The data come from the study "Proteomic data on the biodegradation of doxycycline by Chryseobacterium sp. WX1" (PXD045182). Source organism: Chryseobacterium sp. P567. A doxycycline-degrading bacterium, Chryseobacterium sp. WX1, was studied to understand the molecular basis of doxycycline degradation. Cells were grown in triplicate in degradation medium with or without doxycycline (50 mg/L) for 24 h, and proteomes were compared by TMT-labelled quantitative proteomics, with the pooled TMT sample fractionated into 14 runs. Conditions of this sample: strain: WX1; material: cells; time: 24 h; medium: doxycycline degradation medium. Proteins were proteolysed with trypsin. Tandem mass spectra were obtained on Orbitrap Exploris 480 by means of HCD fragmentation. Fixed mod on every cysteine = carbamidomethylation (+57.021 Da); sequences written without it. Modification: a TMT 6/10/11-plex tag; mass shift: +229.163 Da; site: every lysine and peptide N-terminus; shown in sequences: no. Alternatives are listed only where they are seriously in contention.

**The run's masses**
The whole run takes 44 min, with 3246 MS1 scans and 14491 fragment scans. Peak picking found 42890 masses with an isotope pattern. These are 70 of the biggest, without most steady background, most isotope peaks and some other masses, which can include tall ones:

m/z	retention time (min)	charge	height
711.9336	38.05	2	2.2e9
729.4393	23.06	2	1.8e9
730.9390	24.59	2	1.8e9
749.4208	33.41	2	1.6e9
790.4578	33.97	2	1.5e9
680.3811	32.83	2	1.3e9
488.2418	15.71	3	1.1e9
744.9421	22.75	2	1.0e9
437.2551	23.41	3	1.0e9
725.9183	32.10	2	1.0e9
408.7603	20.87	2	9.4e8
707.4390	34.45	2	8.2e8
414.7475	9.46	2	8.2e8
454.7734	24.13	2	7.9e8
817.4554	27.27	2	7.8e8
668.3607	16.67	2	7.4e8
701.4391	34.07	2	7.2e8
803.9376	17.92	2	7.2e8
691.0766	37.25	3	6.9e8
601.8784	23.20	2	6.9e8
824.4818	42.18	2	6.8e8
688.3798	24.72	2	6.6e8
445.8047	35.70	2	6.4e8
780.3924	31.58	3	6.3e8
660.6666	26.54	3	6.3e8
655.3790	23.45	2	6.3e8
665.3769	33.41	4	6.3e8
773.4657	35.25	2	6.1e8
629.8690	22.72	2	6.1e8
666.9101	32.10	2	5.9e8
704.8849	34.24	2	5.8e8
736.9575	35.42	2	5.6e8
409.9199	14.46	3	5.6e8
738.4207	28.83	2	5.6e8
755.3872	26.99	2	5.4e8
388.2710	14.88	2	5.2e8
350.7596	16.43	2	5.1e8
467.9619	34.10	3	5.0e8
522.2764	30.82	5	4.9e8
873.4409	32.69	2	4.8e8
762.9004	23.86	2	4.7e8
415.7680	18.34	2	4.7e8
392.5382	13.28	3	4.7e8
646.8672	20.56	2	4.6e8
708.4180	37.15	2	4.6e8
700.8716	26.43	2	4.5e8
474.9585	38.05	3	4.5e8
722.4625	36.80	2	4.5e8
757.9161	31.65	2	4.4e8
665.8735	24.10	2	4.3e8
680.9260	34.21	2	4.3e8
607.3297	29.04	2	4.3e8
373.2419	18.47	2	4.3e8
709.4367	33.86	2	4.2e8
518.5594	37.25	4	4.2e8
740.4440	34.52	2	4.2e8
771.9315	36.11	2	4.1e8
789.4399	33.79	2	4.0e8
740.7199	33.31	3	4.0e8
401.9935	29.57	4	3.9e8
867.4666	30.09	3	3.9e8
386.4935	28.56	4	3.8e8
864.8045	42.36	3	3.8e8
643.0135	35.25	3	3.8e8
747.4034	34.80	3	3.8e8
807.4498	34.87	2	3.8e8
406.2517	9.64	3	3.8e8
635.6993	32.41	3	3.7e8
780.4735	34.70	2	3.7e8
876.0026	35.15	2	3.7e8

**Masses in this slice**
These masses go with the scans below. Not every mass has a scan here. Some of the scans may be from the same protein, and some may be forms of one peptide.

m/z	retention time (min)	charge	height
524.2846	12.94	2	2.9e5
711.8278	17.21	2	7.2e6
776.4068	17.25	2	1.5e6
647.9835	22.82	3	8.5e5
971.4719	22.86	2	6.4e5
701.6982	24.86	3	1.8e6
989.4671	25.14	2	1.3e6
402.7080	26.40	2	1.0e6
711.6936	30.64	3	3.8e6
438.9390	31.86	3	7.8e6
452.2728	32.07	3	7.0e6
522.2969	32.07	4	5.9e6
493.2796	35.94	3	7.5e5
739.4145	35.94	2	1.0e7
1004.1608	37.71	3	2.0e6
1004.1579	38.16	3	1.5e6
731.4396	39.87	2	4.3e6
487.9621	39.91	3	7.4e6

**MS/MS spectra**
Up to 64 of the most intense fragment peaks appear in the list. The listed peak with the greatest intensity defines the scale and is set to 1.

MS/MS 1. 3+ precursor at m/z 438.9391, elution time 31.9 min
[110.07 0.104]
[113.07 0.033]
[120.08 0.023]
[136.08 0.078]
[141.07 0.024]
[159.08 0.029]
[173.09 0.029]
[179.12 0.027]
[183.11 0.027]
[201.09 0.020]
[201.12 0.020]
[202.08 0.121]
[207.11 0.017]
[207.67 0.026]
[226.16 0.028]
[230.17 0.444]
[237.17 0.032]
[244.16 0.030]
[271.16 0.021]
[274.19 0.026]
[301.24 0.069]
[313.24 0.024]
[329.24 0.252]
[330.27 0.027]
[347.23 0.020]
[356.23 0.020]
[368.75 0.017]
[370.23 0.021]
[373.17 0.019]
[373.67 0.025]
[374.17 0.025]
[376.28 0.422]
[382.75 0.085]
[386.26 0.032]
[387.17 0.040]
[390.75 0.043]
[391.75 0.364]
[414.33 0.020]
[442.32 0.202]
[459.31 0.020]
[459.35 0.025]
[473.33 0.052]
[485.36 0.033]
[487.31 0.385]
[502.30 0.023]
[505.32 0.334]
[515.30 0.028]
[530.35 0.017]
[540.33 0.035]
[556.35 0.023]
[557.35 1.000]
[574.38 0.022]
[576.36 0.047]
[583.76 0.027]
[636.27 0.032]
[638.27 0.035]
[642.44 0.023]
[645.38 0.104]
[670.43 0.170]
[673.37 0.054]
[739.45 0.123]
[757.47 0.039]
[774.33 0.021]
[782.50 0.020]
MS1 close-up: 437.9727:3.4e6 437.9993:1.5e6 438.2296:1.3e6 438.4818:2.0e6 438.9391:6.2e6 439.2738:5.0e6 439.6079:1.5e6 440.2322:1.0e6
Fragment assignments: 376.28: y1, 505.32: y2, 576.36: y3, 645.38: y4, 329.24: b1, 442.32: b2, 557.35: b3, 670.43: b4, 739.45: b5, 487.31: y2-H2O, 244.16: y2-H2O++, 301.24: a1, 414.33: a2, 642.44: a4, 113.07: S[-18.0106]A-CO internal, 141.07: S[-18.0106]A internal, 173.09: AE-CO internal, 183.11: LS[-18.0106] internal, 201.09: AE internal, 230.17: intact tag
Match: VIDLS[-18.0106]AEK (85%)
Source protein: Phosphoenolpyruvate carboxykinase (ATP) (pckA, A0A411DR61, Chryseobacterium indologenes)

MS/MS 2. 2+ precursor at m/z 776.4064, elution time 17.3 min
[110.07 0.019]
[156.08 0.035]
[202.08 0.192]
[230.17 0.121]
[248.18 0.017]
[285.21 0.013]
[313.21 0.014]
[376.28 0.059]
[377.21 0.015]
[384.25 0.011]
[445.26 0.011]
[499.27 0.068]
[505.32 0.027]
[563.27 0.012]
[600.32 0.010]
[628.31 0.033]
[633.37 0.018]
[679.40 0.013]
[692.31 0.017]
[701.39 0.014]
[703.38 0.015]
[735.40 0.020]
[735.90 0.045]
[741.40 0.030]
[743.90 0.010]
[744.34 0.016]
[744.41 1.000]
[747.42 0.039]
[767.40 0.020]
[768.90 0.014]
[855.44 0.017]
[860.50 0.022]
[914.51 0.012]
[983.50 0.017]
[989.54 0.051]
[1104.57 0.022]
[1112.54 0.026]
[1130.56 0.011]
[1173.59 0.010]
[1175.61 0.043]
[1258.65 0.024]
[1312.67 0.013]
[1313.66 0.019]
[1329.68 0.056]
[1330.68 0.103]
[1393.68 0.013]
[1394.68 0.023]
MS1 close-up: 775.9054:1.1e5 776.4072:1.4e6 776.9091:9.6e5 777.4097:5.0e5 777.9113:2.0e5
Fragment assignments: 376.28: y1, 505.32: y2, 633.37: y3, 747.42: y4, 860.50: y5, 989.54: y6, 1104.57: y7, 1175.61: y8, 377.21: b1, 563.27: b3, 692.31: b4, 384.25: b2-CH4SO, 499.27: b3-CH4SO, 628.31: b4-CH4SO, 741.40: b5-CH4SO, 855.44: b6-CH4SO, 983.50: b7-CH4SO, 1112.54: b8-CH4SO, 744.41: prec-CH4SO++, 767.40: prec-H2O++, 230.17: intact tag
Match: M[+15.9949]ADEINQEK (90%)
Source protein: AAA family ATPase (EU348_05970, A0A411DK85, Chryseobacterium indologenes)

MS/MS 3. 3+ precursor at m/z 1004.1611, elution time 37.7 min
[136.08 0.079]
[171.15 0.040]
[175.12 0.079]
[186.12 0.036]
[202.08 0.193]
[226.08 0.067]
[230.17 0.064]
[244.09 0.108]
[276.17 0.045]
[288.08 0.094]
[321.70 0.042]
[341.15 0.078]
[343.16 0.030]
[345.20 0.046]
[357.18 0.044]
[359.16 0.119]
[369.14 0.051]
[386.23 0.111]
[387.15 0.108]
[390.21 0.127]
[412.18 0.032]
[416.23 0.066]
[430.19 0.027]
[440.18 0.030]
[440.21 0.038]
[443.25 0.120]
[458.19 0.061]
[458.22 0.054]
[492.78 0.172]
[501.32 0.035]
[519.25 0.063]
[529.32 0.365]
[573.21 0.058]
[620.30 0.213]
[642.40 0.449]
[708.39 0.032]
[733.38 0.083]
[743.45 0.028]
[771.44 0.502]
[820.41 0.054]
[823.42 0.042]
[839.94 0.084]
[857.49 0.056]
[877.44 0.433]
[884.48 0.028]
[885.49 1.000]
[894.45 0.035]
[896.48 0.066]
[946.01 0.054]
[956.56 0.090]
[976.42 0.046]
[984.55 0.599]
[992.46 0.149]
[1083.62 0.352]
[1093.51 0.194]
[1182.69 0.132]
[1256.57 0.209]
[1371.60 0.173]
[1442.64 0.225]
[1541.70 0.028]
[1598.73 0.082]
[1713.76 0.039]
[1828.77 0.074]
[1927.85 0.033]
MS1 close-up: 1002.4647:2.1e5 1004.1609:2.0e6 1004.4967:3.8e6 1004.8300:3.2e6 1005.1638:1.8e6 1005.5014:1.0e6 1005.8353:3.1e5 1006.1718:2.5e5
Fragment assignments: 175.12: y1, 276.17: y2, 390.21: y3, 519.25: y4, 620.30: y5, 733.38: y6, 820.41: y7, 877.44: y8, 992.46: y9, 1093.51: y10, 1256.57: y11, 1371.60: y12, 1442.64: y13, 1541.70: y14, 1598.73: y15, 1713.76: y16, 1828.77: y17, 1927.85: y18, 345.20: b1, 416.23: b2, 529.32: b3, 642.40: b4, 771.44: b5, 885.49: b6, 984.55: b7, 1083.62: b8, 1182.69: b9, 501.32: a3, 743.45: a5, 857.49: a6, 956.56: a7, 226.08: EN-H2O internal, 244.09: EN internal, 288.08: N[+0.9840]N[+0.9840]G internal, 343.16: ENV internal, 357.18: LEN internal, 387.15: VN[+0.9840]N[+0.9840]G internal, 458.22: ITEN internal, 136.08: Imm-Y, 230.17: intact tag
Match: DALLENVVVN[+0.9840]N[+0.9840]GVADYTDGSITENTR (99%)
Source protein: Phosphoenolpyruvate carboxykinase (ATP) (pckA, A0A411DR61, Chryseobacterium indologenes)

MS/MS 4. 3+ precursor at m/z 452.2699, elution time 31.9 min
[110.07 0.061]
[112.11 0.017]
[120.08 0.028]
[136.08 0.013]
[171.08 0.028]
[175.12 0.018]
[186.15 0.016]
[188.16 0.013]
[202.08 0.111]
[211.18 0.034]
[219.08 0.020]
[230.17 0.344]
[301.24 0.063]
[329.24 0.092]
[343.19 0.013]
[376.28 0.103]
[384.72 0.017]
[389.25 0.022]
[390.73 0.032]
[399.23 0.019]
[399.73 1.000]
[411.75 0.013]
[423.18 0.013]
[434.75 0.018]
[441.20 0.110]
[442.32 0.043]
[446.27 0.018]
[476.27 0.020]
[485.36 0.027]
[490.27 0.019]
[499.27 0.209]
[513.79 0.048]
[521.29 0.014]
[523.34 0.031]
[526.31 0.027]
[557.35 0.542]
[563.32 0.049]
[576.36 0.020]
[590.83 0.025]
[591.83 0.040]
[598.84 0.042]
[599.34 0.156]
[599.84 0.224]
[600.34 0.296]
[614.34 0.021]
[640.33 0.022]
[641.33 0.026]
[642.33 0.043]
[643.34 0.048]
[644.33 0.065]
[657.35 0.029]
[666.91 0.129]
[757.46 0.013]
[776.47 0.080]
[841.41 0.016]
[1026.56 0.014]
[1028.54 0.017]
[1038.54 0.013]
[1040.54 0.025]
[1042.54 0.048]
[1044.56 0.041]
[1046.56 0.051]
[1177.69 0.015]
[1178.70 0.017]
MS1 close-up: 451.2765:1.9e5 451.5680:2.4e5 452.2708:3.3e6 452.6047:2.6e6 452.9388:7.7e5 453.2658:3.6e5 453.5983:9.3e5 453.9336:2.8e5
Compared with scan 1, this peptide measures about 39.99 Da heavier. Recurring here: scan 1's b1, b2, b3 and y1.
Fragment assignments: 376.28: y1, 343.19: y4++, 399.73: y5++, 1026.56: y7, 513.79: y7++, 329.24: b1, 442.32: b2, 557.35: b3, 757.46: b5, 390.73: y5-H2O++, 301.24: a1, 446.27: prec-H2O+++, 423.18: LSAE[+21.9819] internal, 230.17: intact tag
Match: VIDLSAEK + a sodium ion in place of a proton (+21.982 Da) (site open) (90%)
Source protein: Phosphoenolpyruvate carboxykinase (ATP) (pckA, A0A411DR61, Chryseobacterium indologenes)

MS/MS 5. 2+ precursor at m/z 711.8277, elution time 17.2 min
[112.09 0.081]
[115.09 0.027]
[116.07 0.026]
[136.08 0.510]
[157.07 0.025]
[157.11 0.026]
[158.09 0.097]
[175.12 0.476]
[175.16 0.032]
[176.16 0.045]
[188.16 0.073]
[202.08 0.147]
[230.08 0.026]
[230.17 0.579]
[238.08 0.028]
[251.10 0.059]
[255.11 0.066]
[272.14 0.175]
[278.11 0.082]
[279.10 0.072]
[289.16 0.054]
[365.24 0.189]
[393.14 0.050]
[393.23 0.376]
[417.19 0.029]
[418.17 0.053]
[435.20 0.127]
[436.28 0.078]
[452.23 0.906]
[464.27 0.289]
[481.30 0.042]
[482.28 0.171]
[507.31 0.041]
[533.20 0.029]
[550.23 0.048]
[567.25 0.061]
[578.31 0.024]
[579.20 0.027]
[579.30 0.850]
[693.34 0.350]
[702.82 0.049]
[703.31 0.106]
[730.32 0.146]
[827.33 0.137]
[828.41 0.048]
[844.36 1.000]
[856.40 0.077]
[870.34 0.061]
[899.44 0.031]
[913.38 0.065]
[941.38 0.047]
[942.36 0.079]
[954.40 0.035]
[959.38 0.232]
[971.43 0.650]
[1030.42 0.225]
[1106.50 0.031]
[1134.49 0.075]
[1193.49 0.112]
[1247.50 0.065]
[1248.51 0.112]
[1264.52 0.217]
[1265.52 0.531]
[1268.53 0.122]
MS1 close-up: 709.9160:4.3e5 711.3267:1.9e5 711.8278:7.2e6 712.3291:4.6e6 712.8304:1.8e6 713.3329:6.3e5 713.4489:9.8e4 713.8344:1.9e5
Fragment assignments: 175.12: y1, 289.16: y2, 452.23: y3, 567.25: y4, 730.32: y5, 844.36: y6, 959.38: y7, 1030.42: y8, 393.23: b1, 464.27: b2, 579.30: b3, 693.34: b4, 856.40: b5, 971.43: b6, 1134.49: b7, 157.11: y1-H2O, 158.09: y1-NH3, 272.14: y2-NH3, 435.20: y3-NH3, 550.23: y4-NH3, 827.33: y6-NH3, 941.38: y7-H2O, 942.36: y7-NH3, 954.40: b6-NH3, 365.24: a1, 436.28: a2, 828.41: a5, 1106.50: a7, 702.82: prec-H2O++, 703.31: prec-NH3++, 230.08: N[+0.9840]N internal, 251.10: YD-CO internal, 278.11: NY internal, 279.10: YD internal, 393.14: N[+0.9840]NY internal, 112.09: Imm-R-NH3, 136.08: Imm-Y, 230.17: intact tag
Match: YAN[+0.9840]NYDYNR (99%)
Source protein: Acyl-CoA reductase (EU348_21285, A0A411DTC6, Chryseobacterium indologenes)

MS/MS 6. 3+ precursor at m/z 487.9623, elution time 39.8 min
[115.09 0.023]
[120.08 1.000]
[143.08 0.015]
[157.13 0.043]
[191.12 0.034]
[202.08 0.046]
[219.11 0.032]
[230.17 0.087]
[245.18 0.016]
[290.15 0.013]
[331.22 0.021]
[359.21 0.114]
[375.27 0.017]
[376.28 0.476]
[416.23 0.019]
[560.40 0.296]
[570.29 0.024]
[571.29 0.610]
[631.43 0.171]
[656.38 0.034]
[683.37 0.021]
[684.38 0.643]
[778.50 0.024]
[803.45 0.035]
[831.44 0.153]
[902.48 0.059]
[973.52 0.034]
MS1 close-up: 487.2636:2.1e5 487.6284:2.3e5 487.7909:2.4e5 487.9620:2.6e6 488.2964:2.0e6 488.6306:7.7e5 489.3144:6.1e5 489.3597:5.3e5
Fragment assignments: 376.28: y1, 245.18: y2++, 560.40: y3, 631.43: y4, 778.50: y5, 359.21: b1, 571.29: b3, 684.38: b4, 831.44: b5, 902.48: b6, 973.52: b7, 331.22: a1, 656.38: a4, 803.45: a5, 115.09: AA-CO internal, 143.08: AA internal, 191.12: FA-CO internal, 219.11: FA internal, 290.15: FAA internal, 120.08: Imm-F, 230.17: intact tag
Match: EPDIFAAIK (99%)
Source protein: Phosphoenolpyruvate carboxykinase (ATP) (pckA, A0A411DR61, Chryseobacterium indologenes)

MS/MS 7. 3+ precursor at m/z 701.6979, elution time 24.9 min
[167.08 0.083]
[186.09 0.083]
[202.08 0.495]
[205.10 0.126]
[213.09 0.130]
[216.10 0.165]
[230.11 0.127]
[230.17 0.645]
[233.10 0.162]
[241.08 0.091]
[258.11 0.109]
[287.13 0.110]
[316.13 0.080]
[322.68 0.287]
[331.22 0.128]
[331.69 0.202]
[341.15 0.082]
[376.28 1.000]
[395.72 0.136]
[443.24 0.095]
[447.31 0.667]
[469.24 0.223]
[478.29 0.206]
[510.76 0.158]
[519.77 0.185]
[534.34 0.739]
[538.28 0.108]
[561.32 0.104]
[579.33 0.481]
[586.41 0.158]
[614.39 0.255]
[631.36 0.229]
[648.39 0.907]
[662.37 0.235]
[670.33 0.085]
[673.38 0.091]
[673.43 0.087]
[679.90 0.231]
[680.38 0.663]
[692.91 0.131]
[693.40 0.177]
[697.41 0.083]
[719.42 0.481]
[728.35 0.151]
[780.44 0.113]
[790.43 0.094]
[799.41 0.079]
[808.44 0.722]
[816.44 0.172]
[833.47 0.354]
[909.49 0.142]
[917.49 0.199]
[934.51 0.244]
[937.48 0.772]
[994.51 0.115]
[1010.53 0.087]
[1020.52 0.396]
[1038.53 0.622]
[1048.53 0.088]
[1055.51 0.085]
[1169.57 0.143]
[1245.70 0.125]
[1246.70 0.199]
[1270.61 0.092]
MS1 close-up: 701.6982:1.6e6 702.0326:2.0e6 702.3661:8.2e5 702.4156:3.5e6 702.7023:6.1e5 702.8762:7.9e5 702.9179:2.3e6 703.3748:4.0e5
Fragment assignments: 376.28: y1, 447.31: y2, 534.34: y3, 648.39: y4, 719.42: y5, 833.47: y6, 934.51: y7, 331.22: b1, 478.29: b2, 579.33: b3, 680.38: b4, 808.44: b5, 937.48: b6, 1038.53: b7, 1169.57: b8, 1270.61: b9, 631.36: y4-NH3, 816.44: y6-NH3, 917.49: y7-NH3, 1048.53: y8-NH3, 561.32: b3-H2O, 662.37: b4-H2O, 790.43: b5-H2O, 1020.52: b7-H2O, 780.44: a5, 909.49: a6, 1010.53: a7, 186.09: NA internal, 205.10: TM-CO internal, 216.10: TN internal, 230.11: TQ internal, 233.10: TM internal, 258.11: QE internal, 287.13: TNA internal, 230.17: intact tag
Match: TFTTQETMTNANSAK (99%)
Source protein: Glucose-6-phosphate isomerase (pgi, A0A411DP30, Chryseobacterium indologenes)

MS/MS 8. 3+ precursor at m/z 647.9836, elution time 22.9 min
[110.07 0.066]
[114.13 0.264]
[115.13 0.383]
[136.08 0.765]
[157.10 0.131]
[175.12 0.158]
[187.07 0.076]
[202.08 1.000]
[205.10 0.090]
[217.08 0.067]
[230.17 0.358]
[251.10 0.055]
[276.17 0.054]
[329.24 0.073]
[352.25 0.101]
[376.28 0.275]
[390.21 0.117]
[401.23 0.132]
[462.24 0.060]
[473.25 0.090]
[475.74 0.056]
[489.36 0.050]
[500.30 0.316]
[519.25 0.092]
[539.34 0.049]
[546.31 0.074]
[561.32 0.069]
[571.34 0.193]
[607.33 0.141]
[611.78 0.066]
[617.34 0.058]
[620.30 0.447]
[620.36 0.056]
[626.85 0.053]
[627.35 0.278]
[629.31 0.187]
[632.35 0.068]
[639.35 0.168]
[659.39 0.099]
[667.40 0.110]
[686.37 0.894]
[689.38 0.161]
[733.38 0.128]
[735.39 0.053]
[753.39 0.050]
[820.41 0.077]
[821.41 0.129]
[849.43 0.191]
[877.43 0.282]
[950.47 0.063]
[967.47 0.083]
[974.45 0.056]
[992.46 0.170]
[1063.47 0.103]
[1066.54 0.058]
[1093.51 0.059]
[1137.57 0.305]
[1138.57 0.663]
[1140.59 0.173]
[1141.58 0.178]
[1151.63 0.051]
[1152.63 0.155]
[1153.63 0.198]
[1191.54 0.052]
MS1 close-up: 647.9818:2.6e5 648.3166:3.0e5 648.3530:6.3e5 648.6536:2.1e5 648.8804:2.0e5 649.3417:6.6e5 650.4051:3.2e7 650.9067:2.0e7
Relative to scan 3, the neutral mass is about 1068.53 Da lighter. The peaks in common include scan 3's y3, y4, y5, y6, y7, y8, y9 and y10.
Fragment assignments: 175.12: y1, 276.17: y2, 390.21: y3, 519.25: y4, 620.30: y5, 733.38: y6, 820.41: y7, 877.43: y8, 992.46: y9, 1093.51: y10, 401.23: b2, 500.30: b3, 571.34: b4, 686.37: b5, 849.43: b6, 950.47: b7, 974.45: y9-H2O, 1191.54: b10-H2O, 136.08: Imm-Y, 230.17: intact tag
Match: NGVADYTDGSITENTR (99%)
Source protein: Phosphoenolpyruvate carboxykinase (ATP) (pckA, A0A411DR61, Chryseobacterium indologenes)

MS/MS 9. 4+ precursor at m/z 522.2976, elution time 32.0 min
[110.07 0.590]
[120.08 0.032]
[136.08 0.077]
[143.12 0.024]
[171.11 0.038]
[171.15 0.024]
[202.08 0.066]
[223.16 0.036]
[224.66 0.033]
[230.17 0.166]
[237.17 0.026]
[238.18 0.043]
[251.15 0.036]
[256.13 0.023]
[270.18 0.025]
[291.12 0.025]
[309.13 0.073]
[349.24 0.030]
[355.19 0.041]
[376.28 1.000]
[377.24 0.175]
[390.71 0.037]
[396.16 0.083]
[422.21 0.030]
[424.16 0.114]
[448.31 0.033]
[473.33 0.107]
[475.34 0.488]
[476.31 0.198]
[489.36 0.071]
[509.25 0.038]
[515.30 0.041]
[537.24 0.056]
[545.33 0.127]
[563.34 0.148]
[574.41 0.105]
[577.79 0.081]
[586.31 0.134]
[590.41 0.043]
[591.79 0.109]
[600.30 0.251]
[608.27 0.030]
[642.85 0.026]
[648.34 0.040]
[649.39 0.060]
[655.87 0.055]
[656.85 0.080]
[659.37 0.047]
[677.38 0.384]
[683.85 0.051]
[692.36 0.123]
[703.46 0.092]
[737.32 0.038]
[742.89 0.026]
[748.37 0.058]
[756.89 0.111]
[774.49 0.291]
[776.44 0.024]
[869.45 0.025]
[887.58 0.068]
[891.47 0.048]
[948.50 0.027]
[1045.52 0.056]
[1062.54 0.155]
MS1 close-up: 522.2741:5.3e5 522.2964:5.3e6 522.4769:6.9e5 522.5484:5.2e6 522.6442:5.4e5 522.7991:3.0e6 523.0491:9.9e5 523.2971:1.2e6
Fragment assignments: 376.28: y1, 475.34: y2, 238.18: y2++, 574.41: y3, 703.46: y4, 774.49: y5, 887.58: y6, 655.87: y10++, 377.24: b1, 476.31: b2, 563.34: b3, 677.38: b4, 891.47: b6, 948.50: b7, 1062.54: b8, 600.30: b9++, 656.85: b10++, 692.36: b11++, 756.89: b12++, 545.33: b3-H2O, 659.37: b4-H2O, 1045.52: b8-NH3, 591.79: b9-NH3++, 648.34: b10-NH3++, 683.85: b11-NH3++, 748.37: b12-NH3++, 349.24: a1, 448.31: a2, 649.39: a4, 223.16: HI-CO internal, 251.15: HI internal, 309.13: GNH internal, 422.21: GNHI internal, 424.16: DGNH internal, 110.07: Imm-H, 120.08: Imm-F, 230.17: intact tag
Match: FVSNVDGNHIAEVVK (99%)
Source protein: Glucose-6-phosphate isomerase (pgi, A0A411DP30, Chryseobacterium indologenes)

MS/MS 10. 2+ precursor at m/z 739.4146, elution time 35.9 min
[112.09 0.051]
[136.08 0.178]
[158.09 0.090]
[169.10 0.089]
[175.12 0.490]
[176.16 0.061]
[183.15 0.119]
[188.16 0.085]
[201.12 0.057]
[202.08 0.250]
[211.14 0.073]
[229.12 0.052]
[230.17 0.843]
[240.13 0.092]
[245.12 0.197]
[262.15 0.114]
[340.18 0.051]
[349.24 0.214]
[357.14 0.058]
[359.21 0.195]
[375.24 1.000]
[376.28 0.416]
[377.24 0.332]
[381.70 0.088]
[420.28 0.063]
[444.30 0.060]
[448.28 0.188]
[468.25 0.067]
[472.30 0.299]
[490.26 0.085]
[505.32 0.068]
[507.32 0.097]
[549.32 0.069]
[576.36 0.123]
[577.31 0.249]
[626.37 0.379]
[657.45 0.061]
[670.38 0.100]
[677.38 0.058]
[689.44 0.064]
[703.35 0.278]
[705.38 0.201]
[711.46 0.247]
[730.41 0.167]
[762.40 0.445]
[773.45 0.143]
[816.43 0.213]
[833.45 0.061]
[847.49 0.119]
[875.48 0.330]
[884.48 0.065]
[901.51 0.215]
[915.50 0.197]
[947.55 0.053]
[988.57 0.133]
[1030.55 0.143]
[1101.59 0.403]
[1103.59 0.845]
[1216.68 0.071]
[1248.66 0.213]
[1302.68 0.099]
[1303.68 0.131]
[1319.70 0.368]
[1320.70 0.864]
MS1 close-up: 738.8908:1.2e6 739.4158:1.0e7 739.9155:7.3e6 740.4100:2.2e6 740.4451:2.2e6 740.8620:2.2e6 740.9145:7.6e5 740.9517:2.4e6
Fragment assignments: 175.12: y1, 262.15: y2, 375.24: y3, 490.26: y4, 773.45: y7, 901.51: y8, 1030.55: y9, 1101.59: y10, 377.24: b1, 448.28: b2, 577.31: b3, 705.38: b4, 762.40: b5, 875.48: b6, 988.57: b7, 1103.59: b8, 1216.68: b9, 158.09: y1-NH3, 245.12: y2-NH3, 884.48: y8-NH3, 349.24: a1, 420.28: a2, 549.32: a3, 677.38: a4, 847.49: a6, 730.41: prec-H2O++, 201.12: IS internal, 229.12: LD internal, 112.09: Imm-R-NH3, 230.17: intact tag
Match: FAEQGLLDISR (99%)
Source protein: a variant or close relative of AAA family ATPase (EU348_05970, A0A411DK85, Chryseobacterium indologenes)

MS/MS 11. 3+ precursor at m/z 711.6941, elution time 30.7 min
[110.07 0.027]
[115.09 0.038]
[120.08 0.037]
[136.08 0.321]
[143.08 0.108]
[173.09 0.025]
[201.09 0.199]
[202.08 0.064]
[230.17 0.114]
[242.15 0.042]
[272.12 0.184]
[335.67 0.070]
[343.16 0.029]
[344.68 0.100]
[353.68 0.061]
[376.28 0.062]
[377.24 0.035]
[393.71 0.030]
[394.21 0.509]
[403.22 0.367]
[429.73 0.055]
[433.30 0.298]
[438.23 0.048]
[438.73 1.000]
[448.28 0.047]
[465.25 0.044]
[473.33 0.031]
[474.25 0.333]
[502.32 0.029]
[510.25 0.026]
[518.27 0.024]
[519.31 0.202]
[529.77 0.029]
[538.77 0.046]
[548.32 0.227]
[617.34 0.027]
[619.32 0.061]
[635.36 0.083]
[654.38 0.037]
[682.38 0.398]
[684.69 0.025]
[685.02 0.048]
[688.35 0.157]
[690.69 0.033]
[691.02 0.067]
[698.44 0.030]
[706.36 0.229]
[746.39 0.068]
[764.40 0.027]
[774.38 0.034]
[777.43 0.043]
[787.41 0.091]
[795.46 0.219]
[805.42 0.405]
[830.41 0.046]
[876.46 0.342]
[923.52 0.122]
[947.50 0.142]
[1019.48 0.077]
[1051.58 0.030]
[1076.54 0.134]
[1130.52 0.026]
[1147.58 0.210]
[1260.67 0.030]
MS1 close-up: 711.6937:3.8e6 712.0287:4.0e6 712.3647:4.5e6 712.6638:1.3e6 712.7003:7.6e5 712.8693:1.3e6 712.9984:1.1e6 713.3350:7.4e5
Fragment assignments: 376.28: y1, 433.30: y2, 377.24: b1, 448.28: b2, 519.31: b3, 682.38: b4, 795.46: b5, 923.52: b6, 1051.58: b7, 617.34: y4-NH3, 746.39: y5-NH3, 654.38: a4, 120.08: Imm-F, 136.08: Imm-Y, 230.17: intact tag
Match: FAAYLQQGDM[+15.9949]ESNGK (98%)
Source protein: Glucose-6-phosphate isomerase (pgi, A0A411DP30, Chryseobacterium indologenes)

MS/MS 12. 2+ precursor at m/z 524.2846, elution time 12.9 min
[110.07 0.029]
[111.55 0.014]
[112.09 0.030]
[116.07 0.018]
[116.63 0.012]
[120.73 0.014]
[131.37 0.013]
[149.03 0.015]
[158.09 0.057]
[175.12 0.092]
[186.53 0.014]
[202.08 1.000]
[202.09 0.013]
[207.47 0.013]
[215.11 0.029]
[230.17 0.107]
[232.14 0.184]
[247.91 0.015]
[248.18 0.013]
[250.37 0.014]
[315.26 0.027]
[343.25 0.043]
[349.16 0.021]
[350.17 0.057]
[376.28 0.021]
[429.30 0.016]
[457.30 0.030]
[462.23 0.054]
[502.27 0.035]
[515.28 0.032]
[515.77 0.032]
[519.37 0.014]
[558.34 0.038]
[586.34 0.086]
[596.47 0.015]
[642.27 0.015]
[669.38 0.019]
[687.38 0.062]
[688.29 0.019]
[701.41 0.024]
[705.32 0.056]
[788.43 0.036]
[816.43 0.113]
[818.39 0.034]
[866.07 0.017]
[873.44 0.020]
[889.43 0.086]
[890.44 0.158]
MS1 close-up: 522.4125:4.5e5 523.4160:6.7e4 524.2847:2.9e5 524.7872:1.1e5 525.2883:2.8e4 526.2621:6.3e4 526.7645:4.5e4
Fragment assignments: 175.12: y1, 232.14: y2, 462.23: y4, 705.32: y6, 343.25: b1, 457.30: b2, 586.34: b3, 687.38: b4, 816.43: b5, 158.09: y1-NH3, 215.11: y2-NH3, 688.29: y6-NH3, 669.38: b4-H2O, 315.26: a1, 429.30: a2, 558.34: a3, 788.43: a5, 515.28: prec-H2O++, 515.77: prec-NH3++, 112.09: Imm-R-NH3, 230.17: intact tag
Match: INETEGR (90%)
Source protein: Glucose-6-phosphate isomerase (pgi, A0A411DP30, Chryseobacterium indologenes)

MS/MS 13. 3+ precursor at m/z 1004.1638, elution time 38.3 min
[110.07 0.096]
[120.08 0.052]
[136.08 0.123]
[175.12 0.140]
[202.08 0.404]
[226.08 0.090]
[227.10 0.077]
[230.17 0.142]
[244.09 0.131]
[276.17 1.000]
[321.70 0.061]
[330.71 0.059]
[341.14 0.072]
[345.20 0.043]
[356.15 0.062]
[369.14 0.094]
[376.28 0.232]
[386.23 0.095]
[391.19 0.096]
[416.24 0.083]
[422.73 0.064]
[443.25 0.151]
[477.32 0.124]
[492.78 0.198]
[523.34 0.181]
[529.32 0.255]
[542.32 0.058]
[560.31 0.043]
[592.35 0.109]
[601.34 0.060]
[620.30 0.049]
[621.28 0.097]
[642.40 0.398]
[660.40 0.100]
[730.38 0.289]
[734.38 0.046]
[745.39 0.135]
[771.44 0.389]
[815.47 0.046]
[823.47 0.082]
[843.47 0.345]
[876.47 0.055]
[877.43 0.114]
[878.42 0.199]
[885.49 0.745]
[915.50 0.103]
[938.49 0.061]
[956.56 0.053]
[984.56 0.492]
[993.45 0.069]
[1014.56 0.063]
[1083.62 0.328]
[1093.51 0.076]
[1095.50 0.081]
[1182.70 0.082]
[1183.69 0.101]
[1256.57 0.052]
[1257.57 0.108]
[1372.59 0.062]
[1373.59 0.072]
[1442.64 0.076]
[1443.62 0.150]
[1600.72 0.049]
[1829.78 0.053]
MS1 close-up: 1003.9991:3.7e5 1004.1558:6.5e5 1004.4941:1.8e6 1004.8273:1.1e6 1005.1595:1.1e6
Same precursor as scan 3. A modification may sit on another residue here, which would move the fragments between the two sites. Shared peaks include scan 3's b4, b5, b6, b7, b8, b9, y1 and y2.
Fragment assignments: 175.12: y1, 276.17: y2, 391.19: y3, 621.28: y5, 878.42: y8, 993.45: y9, 1257.57: y11, 1372.59: y12, 1443.62: y13, 345.20: b1, 416.24: b2, 529.32: b3, 642.40: b4, 771.44: b5, 885.49: b6, 984.56: b7, 1083.62: b8, 1182.70: b9, 956.56: a7, 226.08: EN-H2O internal, 244.09: EN internal, 136.08: Imm-Y, 230.17: intact tag, 1183.69: b9 iso1, 1373.59: y12 iso1
Match: DALLENVVVNN[+0.9840]GVADYTDGSITEN[+0.9840]TR (70%); else DALLENVVVNNGVADYTDGSITEN[+0.9840]TR with an M+1 precursor (15%); else DALLENVVVN[+0.9840]NGVADYTDGSITEN[+0.9840]TR (10%)
Source protein: Phosphoenolpyruvate carboxykinase (ATP) (pckA, A0A411DR61, Chryseobacterium indologenes)

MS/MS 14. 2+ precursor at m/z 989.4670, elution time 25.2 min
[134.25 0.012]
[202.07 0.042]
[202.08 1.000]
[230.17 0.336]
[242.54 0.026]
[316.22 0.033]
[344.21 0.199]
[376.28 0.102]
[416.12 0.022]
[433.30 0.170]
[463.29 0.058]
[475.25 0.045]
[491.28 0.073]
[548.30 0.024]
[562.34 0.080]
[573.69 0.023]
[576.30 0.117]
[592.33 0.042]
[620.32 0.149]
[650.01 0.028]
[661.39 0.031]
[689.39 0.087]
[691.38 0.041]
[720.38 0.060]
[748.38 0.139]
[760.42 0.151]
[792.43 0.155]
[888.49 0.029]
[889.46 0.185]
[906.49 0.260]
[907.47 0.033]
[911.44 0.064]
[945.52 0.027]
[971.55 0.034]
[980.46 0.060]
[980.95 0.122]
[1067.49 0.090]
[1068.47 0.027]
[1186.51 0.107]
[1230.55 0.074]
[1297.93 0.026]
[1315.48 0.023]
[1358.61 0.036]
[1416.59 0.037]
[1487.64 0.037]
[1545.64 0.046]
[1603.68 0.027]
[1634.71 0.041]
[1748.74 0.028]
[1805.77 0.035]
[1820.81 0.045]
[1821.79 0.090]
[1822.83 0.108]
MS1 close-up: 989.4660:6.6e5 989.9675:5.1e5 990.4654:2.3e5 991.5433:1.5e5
Fragment assignments: 376.28: y1, 433.30: y2, 562.34: y3, 691.38: y4, 792.43: y5, 1067.49: y7, 1230.55: y8, 1358.61: y9, 1487.64: y10, 1634.71: y11, 344.21: b1, 491.28: b2, 620.32: b3, 748.38: b4, 911.44: b5, 1186.51: b7, 1416.59: b9, 1545.64: b10, 316.22: a1, 463.29: a2, 592.33: a3, 720.38: a4, 980.46: prec-H2O++, 980.95: prec-NH3++, 230.17: intact tag
Match: NFEQYCDTEEGK (99%)
Source protein: Phosphoenolpyruvate carboxykinase (ATP) (pckA, A0A411DR61, Chryseobacterium indologenes)

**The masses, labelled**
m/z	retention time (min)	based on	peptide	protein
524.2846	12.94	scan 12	INETEGR	pgi
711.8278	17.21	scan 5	YAN[+0.9840]NYDYNR	Acyl-CoA reductase (A0A411DTC6)
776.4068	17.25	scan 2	M[+15.9949]ADEINQEK	AAA family ATPase (A0A411DK85)
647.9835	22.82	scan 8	NGVADYTDGSITENTR	pckA
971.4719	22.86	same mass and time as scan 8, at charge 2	NGVADYTDGSITENTR	pckA
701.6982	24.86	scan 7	TFTTQETMTNANSAK	pgi
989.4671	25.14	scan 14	NFEQYCDTEEGK	pckA
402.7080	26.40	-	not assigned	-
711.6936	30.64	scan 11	FAAYLQQGDM[+15.9949]ESNGK	pgi
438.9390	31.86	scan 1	VIDLS[-18.0106]AEK	pckA
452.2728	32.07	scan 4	VIDLSAEK, carrying a sodium ion in place of a proton (+21.982 Da) at an undetermined site	pckA
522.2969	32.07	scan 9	FVSNVDGNHIAEVVK	pgi
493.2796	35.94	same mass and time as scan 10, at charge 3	FAEQGLLDISR	a variant or close relative of AAA family ATPase (A0A411DK85)
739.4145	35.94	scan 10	FAEQGLLDISR	a variant or close relative of AAA family ATPase (A0A411DK85)
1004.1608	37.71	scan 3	DALLENVVVN[+0.9840]N[+0.9840]GVADYTDGSITENTR	pckA
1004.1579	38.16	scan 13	DALLENVVVNN[+0.9840]GVADYTDGSITEN[+0.9840]TR (modification uncertain)	pckA
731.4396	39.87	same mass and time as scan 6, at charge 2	EPDIFAAIK	pckA
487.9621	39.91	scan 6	EPDIFAAIK	pckA

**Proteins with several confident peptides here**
- Scans 1, 3, 4, 6, 8, 13 and 14: 5 peptides of Phosphoenolpyruvate carboxykinase (ATP) (pckA, A0A411DR61, Chryseobacterium indologenes). These scans cover residues 284-300, 302-327 and 513-524 of its 538 residues.
- Scans 2 and 10: 2 peptides of AAA family ATPase (EU348_05970, A0A411DK85, Chryseobacterium indologenes) or of its close relatives.
- Scans 7, 9, 11 and 12: 4 peptides of Glucose-6-phosphate isomerase (pgi, A0A411DP30, Chryseobacterium indologenes). These scans cover residues 87-93, 179-193, 208-222 and 343-357 of its 546 residues.